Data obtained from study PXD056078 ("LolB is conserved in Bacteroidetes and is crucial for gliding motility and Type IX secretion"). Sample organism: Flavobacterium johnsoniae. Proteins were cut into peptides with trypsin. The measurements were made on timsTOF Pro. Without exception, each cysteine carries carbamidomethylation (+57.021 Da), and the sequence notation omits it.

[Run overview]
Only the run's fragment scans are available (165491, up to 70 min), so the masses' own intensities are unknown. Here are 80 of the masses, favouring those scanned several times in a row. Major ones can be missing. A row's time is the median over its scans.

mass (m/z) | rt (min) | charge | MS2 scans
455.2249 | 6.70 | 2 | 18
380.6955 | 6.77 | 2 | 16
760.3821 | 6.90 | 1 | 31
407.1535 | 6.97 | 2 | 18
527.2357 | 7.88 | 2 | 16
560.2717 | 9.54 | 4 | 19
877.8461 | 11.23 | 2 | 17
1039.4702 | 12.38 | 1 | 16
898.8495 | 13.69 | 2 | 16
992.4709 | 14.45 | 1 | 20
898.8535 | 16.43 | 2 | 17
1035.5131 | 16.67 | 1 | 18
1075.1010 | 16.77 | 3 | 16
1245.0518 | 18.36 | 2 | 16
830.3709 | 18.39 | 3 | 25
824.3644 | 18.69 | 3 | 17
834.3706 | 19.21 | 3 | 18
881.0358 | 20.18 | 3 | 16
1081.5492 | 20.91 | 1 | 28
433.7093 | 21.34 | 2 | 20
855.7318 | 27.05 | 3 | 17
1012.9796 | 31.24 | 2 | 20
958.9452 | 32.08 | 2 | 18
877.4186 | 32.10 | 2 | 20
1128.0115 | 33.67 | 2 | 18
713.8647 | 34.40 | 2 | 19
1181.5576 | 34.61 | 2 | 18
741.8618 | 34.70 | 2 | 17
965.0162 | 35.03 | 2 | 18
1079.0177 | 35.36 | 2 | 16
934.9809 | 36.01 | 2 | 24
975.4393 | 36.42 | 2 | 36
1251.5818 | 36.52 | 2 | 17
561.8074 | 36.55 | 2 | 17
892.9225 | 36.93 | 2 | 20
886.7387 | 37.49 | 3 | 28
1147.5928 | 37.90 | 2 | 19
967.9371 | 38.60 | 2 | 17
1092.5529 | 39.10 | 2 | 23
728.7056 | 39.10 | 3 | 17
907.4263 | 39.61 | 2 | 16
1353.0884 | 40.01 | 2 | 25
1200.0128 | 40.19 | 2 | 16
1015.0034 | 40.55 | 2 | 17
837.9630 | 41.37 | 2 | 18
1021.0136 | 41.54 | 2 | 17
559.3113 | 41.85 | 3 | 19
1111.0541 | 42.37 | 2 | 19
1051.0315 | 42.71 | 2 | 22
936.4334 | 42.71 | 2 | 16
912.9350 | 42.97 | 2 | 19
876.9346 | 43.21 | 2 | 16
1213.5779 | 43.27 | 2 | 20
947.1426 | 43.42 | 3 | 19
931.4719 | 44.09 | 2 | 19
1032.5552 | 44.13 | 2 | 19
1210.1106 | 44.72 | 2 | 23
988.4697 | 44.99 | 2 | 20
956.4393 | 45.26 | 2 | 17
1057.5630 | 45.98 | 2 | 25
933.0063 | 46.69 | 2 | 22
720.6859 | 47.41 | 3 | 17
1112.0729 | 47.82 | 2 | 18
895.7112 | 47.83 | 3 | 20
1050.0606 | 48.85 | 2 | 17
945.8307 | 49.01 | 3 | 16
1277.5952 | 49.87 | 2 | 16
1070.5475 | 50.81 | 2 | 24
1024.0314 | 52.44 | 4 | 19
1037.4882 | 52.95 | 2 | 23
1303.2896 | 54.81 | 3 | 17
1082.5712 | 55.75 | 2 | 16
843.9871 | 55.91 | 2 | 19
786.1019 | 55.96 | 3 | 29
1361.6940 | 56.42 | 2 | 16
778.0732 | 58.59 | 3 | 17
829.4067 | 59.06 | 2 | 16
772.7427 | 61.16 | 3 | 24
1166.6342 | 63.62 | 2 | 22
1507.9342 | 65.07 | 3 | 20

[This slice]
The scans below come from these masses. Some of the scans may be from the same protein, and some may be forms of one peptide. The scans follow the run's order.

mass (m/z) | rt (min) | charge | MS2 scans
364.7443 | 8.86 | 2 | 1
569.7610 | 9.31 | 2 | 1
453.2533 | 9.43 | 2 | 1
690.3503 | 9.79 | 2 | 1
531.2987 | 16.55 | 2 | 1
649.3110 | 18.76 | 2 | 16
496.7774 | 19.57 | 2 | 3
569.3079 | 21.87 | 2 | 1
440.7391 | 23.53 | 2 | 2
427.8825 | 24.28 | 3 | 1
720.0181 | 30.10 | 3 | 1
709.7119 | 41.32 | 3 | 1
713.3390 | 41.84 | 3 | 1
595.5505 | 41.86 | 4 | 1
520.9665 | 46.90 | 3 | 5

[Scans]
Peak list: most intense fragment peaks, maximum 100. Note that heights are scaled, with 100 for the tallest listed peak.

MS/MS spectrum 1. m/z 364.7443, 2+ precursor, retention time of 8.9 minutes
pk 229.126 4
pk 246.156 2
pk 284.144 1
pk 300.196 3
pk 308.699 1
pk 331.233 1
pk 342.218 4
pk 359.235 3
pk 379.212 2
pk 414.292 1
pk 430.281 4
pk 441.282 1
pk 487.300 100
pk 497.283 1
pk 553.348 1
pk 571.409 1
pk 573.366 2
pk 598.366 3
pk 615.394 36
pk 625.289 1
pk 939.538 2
Fragment assignments: 246.156: y2+ | 359.235: y3+ | 430.281: y4+ | 487.300: y5+ | 615.394: y6+ | 229.126: y2-NH3+ | 342.218: y3-NH3+ | 598.366: y6-NH3+
First choice: IKGAIAR [high]
Protein: Polysaccharide export protein (Fjoh_0353, A5FN31)

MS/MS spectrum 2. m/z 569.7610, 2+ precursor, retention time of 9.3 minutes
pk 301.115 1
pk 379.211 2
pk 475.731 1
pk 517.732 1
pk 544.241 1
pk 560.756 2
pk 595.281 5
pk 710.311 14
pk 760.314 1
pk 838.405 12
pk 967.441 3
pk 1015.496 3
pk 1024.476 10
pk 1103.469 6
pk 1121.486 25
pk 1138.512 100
Fragment assignments: 379.211: y3+ | 595.281: y5+ | 710.311: y6+ | 838.405: y7+ | 967.441: y8+ | 1024.476: y9+ | 301.115: b3+ | 544.241: b5+ | 760.314: b7+ | 560.756: prec-H2O++ | 1138.512: prec+
First choice: NGEKDSEFGR [high]
Protein: Polysaccharide export protein (Fjoh_0353, A5FN31)

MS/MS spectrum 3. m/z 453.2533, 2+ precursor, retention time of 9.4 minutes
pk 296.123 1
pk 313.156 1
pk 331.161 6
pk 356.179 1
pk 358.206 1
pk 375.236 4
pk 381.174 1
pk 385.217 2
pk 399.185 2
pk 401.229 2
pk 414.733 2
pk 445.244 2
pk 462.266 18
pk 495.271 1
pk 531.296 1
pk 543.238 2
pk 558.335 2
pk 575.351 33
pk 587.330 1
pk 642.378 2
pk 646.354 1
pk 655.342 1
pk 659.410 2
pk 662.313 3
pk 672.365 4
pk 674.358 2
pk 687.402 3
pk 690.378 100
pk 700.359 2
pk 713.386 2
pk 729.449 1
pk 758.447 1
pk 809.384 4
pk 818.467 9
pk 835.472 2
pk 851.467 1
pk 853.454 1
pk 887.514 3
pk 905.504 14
Fragment assignments: 375.236: y3+ | 462.266: y4+ | 575.351: y5+ | 690.378: y6+ | 818.467: y7+ | 331.161: b3+ | 358.206: y3-NH3+ | 445.244: y4-NH3+ | 672.365: y6-H2O+ | 401.229: y7-NH3++ | 713.386: b7-H2O+ | 905.504: prec+
First choice: SKDLSTVR [high]
Protein: Polysaccharide export protein (Fjoh_0353, A5FN31)

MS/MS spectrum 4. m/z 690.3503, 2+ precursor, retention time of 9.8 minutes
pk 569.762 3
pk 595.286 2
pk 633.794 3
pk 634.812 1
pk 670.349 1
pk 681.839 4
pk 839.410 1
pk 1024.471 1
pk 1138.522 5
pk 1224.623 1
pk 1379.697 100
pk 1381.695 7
Fragment assignments: 595.286: y5+ | 1024.471: y9+ | 1138.522: y10+ | 569.762: y10++ | 681.839: prec-NH3++ | 1379.697: prec+
First choice: LKNGEKDSEFGR [fairly high]
Protein: Polysaccharide export protein (Fjoh_0353, A5FN31)

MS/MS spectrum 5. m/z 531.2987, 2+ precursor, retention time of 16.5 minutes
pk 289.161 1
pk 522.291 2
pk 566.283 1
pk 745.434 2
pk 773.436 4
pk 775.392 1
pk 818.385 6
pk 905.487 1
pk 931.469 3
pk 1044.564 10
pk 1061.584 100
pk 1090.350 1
Fragment assignments: 289.161: y2+ | 773.436: b6+ | 818.385: y6-NH3+ | 931.469: y7-NH3+ | 745.434: a6+ | 522.291: prec-H2O++ | 1061.584: prec+
First choice: ILNRFENR [low]
Protein: Polysaccharide export protein (Fjoh_0353, A5FN31), if the peptide is right

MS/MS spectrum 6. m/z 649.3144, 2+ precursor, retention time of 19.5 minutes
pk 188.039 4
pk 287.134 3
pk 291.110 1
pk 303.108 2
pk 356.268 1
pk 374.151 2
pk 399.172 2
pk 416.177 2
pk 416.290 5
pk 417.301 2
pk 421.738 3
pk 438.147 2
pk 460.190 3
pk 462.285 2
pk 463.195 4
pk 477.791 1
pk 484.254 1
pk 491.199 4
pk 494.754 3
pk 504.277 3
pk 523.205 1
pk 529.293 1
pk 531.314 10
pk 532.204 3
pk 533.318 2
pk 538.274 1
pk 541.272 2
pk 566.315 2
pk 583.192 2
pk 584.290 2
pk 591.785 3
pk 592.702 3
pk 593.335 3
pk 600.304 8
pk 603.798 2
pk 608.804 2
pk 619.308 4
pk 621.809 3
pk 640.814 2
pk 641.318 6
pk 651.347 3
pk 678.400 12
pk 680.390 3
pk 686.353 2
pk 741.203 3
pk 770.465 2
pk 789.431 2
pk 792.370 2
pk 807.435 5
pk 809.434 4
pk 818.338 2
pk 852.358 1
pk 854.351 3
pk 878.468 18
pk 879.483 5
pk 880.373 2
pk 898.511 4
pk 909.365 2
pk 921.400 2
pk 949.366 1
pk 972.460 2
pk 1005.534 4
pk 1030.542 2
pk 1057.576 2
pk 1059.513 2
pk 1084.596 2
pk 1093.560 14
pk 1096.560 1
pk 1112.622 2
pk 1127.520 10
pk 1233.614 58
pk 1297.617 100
Fragment assignments: 416.290: y3+ | 678.400: y5+ | 807.435: y6+ | 878.468: y7+ | 1093.560: y9+ | 491.199: b5+ | 789.431: y6-H2O+ | 538.274: y9-H2O++ | 1059.513: b10-CH4SO+ | 463.195: a5+ | 1297.617: prec+
First choice: GM(ox)SQAEFDKLR [high]
Protein: Polysaccharide export protein (Fjoh_0353, A5FN31)

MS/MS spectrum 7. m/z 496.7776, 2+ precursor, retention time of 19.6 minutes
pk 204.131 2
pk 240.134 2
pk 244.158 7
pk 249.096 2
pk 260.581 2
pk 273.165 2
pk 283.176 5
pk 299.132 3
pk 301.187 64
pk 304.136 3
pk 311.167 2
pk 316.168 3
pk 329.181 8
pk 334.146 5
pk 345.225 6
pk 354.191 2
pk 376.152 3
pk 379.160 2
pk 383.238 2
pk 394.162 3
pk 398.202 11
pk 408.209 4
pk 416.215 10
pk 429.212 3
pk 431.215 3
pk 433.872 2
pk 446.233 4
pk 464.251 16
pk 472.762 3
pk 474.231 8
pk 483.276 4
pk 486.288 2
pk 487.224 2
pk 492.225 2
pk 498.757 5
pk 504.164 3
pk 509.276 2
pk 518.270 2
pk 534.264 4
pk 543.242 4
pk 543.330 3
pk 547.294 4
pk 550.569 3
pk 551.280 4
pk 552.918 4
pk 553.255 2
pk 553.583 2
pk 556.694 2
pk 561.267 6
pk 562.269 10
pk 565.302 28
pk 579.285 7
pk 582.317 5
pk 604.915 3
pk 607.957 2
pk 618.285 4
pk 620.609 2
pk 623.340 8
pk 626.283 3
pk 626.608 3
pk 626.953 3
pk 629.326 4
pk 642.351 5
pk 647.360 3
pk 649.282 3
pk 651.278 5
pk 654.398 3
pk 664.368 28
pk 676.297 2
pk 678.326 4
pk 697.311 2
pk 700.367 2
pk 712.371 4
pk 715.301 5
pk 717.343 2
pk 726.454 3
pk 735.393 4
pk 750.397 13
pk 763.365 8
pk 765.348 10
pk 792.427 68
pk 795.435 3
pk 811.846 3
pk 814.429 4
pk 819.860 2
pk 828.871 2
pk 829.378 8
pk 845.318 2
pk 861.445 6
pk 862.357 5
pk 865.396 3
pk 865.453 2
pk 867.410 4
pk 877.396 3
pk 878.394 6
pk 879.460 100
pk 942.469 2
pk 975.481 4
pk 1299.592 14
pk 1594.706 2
Fragment assignments: 204.131: y2+ | 301.187: y3+ | 464.251: y4+ | 565.302: y5+ | 664.368: y6+ | 792.427: y8+ | 879.460: y9+ | 329.181: b4+ | 283.176: y3-H2O+ | 547.294: y5-H2O+ | 861.445: y9-H2O+ | 240.134: b3-H2O+ | 311.167: b4-H2O+
First choice: ISGAVTYPGK [high]
Protein: Polysaccharide export protein (Fjoh_0353, A5FN31)

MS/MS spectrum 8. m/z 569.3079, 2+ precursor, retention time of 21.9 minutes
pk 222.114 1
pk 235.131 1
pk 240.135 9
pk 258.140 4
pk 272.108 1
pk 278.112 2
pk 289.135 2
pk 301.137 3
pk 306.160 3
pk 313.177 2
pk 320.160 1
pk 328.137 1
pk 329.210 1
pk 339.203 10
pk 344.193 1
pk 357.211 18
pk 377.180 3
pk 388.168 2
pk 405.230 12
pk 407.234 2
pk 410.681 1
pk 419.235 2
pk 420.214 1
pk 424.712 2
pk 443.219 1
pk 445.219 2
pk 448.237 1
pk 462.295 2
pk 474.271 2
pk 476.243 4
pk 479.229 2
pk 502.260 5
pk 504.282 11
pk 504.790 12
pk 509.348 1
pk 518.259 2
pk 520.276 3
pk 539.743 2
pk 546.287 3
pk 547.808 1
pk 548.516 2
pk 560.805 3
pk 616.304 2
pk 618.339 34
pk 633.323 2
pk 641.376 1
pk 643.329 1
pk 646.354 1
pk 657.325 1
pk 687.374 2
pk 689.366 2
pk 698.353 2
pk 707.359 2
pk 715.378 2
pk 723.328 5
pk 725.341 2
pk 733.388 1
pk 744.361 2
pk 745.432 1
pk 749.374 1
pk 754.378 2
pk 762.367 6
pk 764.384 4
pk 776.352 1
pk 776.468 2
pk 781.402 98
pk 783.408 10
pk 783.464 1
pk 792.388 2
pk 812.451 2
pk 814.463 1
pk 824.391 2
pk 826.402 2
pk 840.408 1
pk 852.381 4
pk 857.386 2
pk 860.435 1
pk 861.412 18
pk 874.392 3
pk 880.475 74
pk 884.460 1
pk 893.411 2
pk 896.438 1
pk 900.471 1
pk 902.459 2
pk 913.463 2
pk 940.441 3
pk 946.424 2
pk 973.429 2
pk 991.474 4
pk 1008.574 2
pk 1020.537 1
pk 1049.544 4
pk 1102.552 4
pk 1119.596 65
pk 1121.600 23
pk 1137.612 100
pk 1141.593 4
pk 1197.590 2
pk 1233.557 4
Fragment assignments: 306.160: y2+ | 405.230: y3+ | 618.339: y5+ | 781.402: y6+ | 880.475: y7+ | 1008.574: y8+ | 504.790: y8++ | 258.140: b2+ | 357.211: b3+ | 520.276: b4+ | 733.388: b6+ | 289.135: y2-NH3+ | 764.384: y6-NH3+ | 240.135: b2-H2O+ | 339.203: b3-H2O+ | 502.260: b4-H2O+ | 616.304: b5-H2O+ | 715.378: b6-H2O+ | 560.805: prec-NH3++ | 1137.612: prec+ | 278.112: internal YN | 377.180: internal VYN
First choice: EKVYNVVMR [high]
Protein: Polysaccharide export protein (Fjoh_0353, A5FN31)
Likely also present: YLVESGADGVK (2+, m/z 569.29): 546.287: y6+ | 633.323: y7+ | 762.367: y8+ | 991.474: b10+

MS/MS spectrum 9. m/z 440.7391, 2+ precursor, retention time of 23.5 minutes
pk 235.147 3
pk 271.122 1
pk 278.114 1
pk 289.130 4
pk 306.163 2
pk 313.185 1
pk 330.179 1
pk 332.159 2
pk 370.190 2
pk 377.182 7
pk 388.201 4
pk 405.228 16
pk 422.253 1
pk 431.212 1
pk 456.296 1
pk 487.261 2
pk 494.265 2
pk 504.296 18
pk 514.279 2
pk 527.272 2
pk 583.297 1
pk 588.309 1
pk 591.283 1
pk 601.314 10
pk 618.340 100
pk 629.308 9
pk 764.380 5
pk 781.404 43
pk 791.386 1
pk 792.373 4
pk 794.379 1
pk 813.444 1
Relative to scan 8, the neutral mass is about 257.14 Da lighter. Shared peaks include scan 8's y2+, y3+, y5+ and y6+.
Fragment assignments: 306.163: y2+ | 405.228: y3+ | 504.296: y4+ | 618.340: y5+ | 781.404: y6+ | 377.182: b3+ | 289.130: y2-NH3+ | 388.201: y3-NH3+ | 601.314: y5-NH3+ | 764.380: y6-NH3+ | 235.147: a2+ | 278.114: internal YN | 313.185: internal NVV
First choice: VYNVVMR [high]
Protein: Polysaccharide export protein (Fjoh_0353, A5FN31)

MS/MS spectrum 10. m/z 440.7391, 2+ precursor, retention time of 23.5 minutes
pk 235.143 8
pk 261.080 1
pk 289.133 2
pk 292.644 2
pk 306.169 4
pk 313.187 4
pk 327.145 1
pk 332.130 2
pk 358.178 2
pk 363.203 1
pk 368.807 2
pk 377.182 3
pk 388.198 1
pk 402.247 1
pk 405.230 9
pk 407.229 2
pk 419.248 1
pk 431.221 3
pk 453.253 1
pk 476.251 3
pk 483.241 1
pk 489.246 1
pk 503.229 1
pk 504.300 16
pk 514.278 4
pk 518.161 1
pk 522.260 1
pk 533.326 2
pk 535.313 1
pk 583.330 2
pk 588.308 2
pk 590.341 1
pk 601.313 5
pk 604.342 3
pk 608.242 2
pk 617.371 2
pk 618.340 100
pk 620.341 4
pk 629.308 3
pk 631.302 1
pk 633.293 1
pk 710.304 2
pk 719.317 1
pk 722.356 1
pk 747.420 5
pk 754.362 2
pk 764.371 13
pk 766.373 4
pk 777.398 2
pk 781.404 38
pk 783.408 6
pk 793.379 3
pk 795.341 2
The same precursor as scan 9 and at about the same time. Shared peaks include that scan's b3+, y3+, y4+, y5+ and y6+.
Fragment assignments: 405.230: y3+ | 504.300: y4+ | 618.340: y5+ | 781.404: y6+ | 377.182: b3+ | 476.251: b4+ | 289.133: y2-NH3+ | 388.198: y3-NH3+ | 601.313: y5-NH3+ | 764.371: y6-NH3+ | 235.143: a2+ | 313.187: internal NVV
First choice: VYNVVMR [high]
Protein: Polysaccharide export protein (Fjoh_0353, A5FN31)

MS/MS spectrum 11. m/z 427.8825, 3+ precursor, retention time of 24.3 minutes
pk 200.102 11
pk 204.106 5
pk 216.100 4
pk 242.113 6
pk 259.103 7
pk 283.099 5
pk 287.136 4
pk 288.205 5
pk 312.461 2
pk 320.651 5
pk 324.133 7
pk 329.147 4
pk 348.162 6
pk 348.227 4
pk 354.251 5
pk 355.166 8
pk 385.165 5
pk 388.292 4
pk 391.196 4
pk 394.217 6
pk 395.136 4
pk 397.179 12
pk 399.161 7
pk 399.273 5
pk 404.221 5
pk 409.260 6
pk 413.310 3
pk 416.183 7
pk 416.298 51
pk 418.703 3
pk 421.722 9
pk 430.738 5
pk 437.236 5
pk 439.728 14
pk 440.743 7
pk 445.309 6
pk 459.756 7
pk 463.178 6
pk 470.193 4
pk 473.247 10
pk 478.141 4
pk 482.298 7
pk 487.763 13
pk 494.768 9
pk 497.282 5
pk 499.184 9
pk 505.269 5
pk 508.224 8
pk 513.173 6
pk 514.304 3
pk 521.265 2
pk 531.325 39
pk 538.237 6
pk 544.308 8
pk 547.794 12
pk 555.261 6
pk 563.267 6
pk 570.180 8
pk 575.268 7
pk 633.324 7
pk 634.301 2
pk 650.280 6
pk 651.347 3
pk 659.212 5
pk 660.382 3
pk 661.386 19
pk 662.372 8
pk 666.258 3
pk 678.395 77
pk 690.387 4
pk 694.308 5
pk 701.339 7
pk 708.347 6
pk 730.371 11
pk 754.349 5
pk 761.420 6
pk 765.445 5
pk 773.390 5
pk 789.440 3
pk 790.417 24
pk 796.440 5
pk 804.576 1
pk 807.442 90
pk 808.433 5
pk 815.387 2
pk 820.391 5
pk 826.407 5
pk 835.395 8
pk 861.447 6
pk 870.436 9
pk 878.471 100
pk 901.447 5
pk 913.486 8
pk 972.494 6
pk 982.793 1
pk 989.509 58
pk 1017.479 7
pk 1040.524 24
Against scan 6, the neutral mass is about 15.99 Da lighter. Recurring here: scan 6's y3+, y5+, y6+ and y7+.
Fragment assignments: 288.205: y2+ | 416.298: y3+ | 531.325: y4+ | 678.395: y5+ | 807.442: y6+ | 404.221: y6++ | 878.471: y7+ | 399.273: y3-NH3+ | 514.304: y4-NH3+ | 660.382: y5-H2O+ | 790.417: y6-NH3+ | 861.447: y7-NH3+ | 430.738: y7-H2O++ | 989.509: y8-NH3+ | 494.768: y8-H2O++ | 200.102: internal QA | 216.100: internal SQ | 287.136: internal SQA | 329.147: internal QAE | 391.196: internal FDK
First choice: GMSQAEFDKLR [high]
Protein: Polysaccharide export protein (Fjoh_0353, A5FN31)

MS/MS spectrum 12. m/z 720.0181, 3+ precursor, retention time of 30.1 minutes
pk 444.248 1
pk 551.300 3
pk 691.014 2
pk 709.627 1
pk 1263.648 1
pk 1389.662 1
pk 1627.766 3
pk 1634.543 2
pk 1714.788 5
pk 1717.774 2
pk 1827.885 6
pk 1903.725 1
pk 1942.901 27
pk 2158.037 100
Against scan 3, this peptide measures about 1252.54 Da heavier. Shifted by that mass: scan 3's y3+ to 1627.766 (y14+ here), y4+ to 1714.788 (y15+ here), y5+ to 1827.885 (y16+ here), y6+ to 1942.901 (y17+ here).
Fragment assignments: 1627.766: y14+ | 1714.788: y15+ | 1827.885: y16+ | 1942.901: y17+ | 444.248: b4+ | 551.300: b10++ | 2158.037: prec+
First choice: SKDLSTVRVDYMSDDDLAK [fairly high]
Protein: Polysaccharide export protein (Fjoh_0353, A5FN31)

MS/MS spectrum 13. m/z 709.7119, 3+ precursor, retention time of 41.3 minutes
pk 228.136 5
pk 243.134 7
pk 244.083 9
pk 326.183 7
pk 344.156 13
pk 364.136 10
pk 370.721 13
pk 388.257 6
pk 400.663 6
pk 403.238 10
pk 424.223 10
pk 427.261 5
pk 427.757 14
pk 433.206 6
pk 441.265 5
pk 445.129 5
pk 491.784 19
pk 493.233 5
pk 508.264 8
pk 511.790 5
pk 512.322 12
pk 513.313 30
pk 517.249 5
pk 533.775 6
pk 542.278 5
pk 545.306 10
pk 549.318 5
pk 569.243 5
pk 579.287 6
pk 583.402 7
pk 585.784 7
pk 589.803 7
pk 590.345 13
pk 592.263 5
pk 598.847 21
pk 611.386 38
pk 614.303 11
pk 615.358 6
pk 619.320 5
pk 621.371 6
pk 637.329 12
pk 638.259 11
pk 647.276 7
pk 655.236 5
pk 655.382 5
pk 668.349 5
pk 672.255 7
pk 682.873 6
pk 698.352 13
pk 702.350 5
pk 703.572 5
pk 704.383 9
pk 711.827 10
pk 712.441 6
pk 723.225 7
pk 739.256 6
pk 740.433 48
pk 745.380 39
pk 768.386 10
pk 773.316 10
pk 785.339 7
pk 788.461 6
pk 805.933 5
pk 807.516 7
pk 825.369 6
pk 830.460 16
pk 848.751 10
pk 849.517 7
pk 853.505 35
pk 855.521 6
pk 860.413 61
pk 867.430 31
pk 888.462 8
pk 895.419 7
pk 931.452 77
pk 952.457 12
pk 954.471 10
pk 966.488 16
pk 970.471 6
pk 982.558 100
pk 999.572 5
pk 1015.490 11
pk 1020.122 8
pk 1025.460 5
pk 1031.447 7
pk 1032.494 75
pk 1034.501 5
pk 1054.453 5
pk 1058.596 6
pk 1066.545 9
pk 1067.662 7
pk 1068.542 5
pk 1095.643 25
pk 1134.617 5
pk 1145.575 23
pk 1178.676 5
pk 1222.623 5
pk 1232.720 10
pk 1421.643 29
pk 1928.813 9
Fragment assignments: 388.257: y3+ | 745.380: y6+ | 860.413: y7+ | 931.452: y8+ | 1032.494: y9+ | 1145.575: y10+ | 512.322: b4+ | 611.386: b5+ | 740.433: b6+ | 370.721: b6++ | 853.505: b7+ | 427.261: b7++ | 982.558: b8+ | 491.784: b8++ | 1095.643: b9+ | 598.847: b10++ | 805.933: b14++ | 614.303: y5-NH3+ | 1178.676: b10-H2O+ | 590.345: b10-NH3++ | 682.873: b12-H2O++ | 712.441: a6+ | 243.134: internal IE
First choice: RIELVELEITADNNEQIK [high]
Protein: Polysaccharide export protein (Fjoh_0353, A5FN31)

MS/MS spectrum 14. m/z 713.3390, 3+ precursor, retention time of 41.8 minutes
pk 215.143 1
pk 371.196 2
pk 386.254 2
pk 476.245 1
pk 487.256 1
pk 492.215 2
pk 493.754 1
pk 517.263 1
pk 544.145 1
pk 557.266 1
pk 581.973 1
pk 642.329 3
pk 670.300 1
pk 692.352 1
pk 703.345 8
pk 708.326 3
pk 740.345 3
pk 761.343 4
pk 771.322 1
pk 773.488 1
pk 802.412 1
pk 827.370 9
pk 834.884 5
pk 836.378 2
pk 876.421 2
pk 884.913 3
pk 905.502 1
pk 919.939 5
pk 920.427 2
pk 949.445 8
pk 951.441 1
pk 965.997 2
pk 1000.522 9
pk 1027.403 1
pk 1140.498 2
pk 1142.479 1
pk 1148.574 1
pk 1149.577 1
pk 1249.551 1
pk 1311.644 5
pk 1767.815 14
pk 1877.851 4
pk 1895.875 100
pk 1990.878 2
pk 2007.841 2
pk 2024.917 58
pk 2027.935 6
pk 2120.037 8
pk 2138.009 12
Fragment assignments: 492.215: y4+ | 740.345: y6+ | 827.370: y7+ | 761.343: y12++ | 834.884: y13++ | 1767.815: y14+ | 919.939: y15++ | 1895.875: y16+ | 2024.917: y17+ | 371.196: b4+ | 1148.574: b10+ | 1311.644: b11+ | 1877.851: y16-H2O+ | 215.143: a2+ | 2138.009: prec+ | 1149.577: b10+ isotope
First choice: IEGAVFRPDYYSFTEGMR [high]
Protein: Polysaccharide export protein (Fjoh_0353, A5FN31)

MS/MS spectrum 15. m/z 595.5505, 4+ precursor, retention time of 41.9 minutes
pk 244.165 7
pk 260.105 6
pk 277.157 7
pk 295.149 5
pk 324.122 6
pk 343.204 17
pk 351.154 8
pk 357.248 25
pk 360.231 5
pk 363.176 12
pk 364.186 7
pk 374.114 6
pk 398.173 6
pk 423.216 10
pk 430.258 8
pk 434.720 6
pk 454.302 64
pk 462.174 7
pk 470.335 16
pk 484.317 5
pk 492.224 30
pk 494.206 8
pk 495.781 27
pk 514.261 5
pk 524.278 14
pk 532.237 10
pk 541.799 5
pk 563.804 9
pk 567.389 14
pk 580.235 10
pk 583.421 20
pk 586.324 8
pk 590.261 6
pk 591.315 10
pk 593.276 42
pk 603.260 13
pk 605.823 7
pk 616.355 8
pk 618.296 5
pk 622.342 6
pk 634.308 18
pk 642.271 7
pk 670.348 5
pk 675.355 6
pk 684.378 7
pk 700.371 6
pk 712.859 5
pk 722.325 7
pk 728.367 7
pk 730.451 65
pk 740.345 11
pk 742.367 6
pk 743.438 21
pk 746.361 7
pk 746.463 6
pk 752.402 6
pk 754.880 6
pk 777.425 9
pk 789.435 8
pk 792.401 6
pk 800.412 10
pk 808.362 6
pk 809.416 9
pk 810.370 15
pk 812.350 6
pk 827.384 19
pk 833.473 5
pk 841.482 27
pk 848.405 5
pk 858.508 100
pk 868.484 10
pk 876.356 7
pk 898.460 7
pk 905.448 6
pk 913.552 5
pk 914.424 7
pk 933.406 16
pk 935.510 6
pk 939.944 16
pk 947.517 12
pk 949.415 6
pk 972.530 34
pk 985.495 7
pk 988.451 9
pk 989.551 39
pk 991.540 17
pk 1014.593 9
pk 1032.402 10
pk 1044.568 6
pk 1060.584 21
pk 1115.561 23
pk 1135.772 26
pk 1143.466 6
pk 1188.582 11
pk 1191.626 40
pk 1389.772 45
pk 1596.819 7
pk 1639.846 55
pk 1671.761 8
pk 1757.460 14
Against scan 14, the neutral mass is about 241.18 Da heavier. The peaks in common include scan 14's y4+, y6+ and y7+. Moved by the same mass: that scan's b10+ to 1389.772 (b12+ here).
Fragment assignments: 363.176: y3+ | 492.224: y4+ | 593.276: y5+ | 740.345: y6+ | 827.384: y7+ | 484.317: b4+ | 858.508: b8+ | 1014.593: b9+ | 1389.772: b12+ | 1639.846: b14+ | 722.325: y6-H2O+ | 939.944: y16-NH3++ | 841.482: b8-NH3+ | 398.173: internal YSF
First choice: IKIEGAVFRPDYYSFTEGMR [fairly high]
Protein: Polysaccharide export protein (Fjoh_0353, A5FN31)
Likely also present: MAMQYLPLPK (2+, m/z 596.32): 244.165: y2+ | 357.248: y3+ | 454.302: y4+ | 567.389: y5+ | 730.451: y6+ | 989.551: y8+ | 1060.584: y9+

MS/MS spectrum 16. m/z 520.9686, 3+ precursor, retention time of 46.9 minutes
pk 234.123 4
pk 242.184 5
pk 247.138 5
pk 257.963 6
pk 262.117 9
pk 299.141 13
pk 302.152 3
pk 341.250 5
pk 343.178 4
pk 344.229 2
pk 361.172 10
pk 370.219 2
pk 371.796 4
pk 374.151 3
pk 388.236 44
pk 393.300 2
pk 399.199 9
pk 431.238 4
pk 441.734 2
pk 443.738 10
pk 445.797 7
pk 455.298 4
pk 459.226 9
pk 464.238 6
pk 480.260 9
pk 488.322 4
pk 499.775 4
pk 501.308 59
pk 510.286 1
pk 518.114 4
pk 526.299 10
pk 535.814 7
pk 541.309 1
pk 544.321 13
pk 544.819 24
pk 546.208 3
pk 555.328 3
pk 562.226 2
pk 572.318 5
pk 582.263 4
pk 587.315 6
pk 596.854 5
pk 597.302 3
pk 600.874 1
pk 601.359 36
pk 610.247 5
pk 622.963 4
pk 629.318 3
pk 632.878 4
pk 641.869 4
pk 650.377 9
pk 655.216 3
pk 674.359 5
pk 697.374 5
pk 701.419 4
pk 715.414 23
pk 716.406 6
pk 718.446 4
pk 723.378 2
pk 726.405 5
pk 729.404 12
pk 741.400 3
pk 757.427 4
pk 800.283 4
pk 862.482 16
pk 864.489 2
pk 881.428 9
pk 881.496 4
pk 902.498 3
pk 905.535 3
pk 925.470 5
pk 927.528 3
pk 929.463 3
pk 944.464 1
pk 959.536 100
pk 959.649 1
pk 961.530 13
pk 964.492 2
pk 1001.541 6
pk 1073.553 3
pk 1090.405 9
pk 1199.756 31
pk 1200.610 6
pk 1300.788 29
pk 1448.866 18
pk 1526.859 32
Fragment assignments: 388.236: y3+ | 501.308: y4+ | 715.414: y6+ | 862.482: y7+ | 959.536: y8+ | 480.260: y8++ | 544.321: y9++ | 262.117: b2+ | 961.530: b8+ | 370.219: y3-H2O+ | 535.814: y9-NH3++ | 641.869: y11-NH3++ | 343.178: b3-H2O+ | 234.123: a2+ | 459.226: internal PFDV | 488.322: internal FVLK
First choice: NFVLKPFDVINVR [high]
Protein: Polysaccharide export protein (Fjoh_0353, A5FN31)

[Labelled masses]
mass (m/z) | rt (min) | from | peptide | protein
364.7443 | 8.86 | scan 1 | IKGAIAR | Polysaccharide export protein (A5FN31)
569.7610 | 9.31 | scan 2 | NGEKDSEFGR | Polysaccharide export protein (A5FN31)
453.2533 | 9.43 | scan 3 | SKDLSTVR | Polysaccharide export protein (A5FN31)
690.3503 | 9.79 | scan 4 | LKNGEKDSEFGR | Polysaccharide export protein (A5FN31)
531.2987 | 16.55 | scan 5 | ILNRFENR (uncertain) | Polysaccharide export protein (A5FN31), if the peptide is right
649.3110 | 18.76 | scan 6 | GM(ox)SQAEFDKLR | Polysaccharide export protein (A5FN31)
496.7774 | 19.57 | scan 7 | ISGAVTYPGK | Polysaccharide export protein (A5FN31)
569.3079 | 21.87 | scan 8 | EKVYNVVMR | Polysaccharide export protein (A5FN31)
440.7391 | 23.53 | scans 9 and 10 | VYNVVMR | Polysaccharide export protein (A5FN31)
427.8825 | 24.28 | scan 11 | GMSQAEFDKLR | Polysaccharide export protein (A5FN31)
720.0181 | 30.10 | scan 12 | SKDLSTVRVDYMSDDDLAK | Polysaccharide export protein (A5FN31)
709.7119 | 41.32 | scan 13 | RIELVELEITADNNEQIK | Polysaccharide export protein (A5FN31)
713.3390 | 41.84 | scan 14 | IEGAVFRPDYYSFTEGMR | Polysaccharide export protein (A5FN31)
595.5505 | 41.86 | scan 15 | IKIEGAVFRPDYYSFTEGMR | Polysaccharide export protein (A5FN31)
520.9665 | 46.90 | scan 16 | NFVLKPFDVINVR | Polysaccharide export protein (A5FN31)

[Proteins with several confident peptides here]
- Scans 1, 2, 3, 4, 6, 7, 8, 9, 10, 11, 12, 13, 14, 15 and 16: 13 peptides of Polysaccharide export protein (Fjoh_0353, A5FN31). These scans cover residues 27-45, 68-78, 102-113, 208-214, 403-422, 550-580, 593-602 and 610-618 of its 830 residues. Scan 5 may belong here too.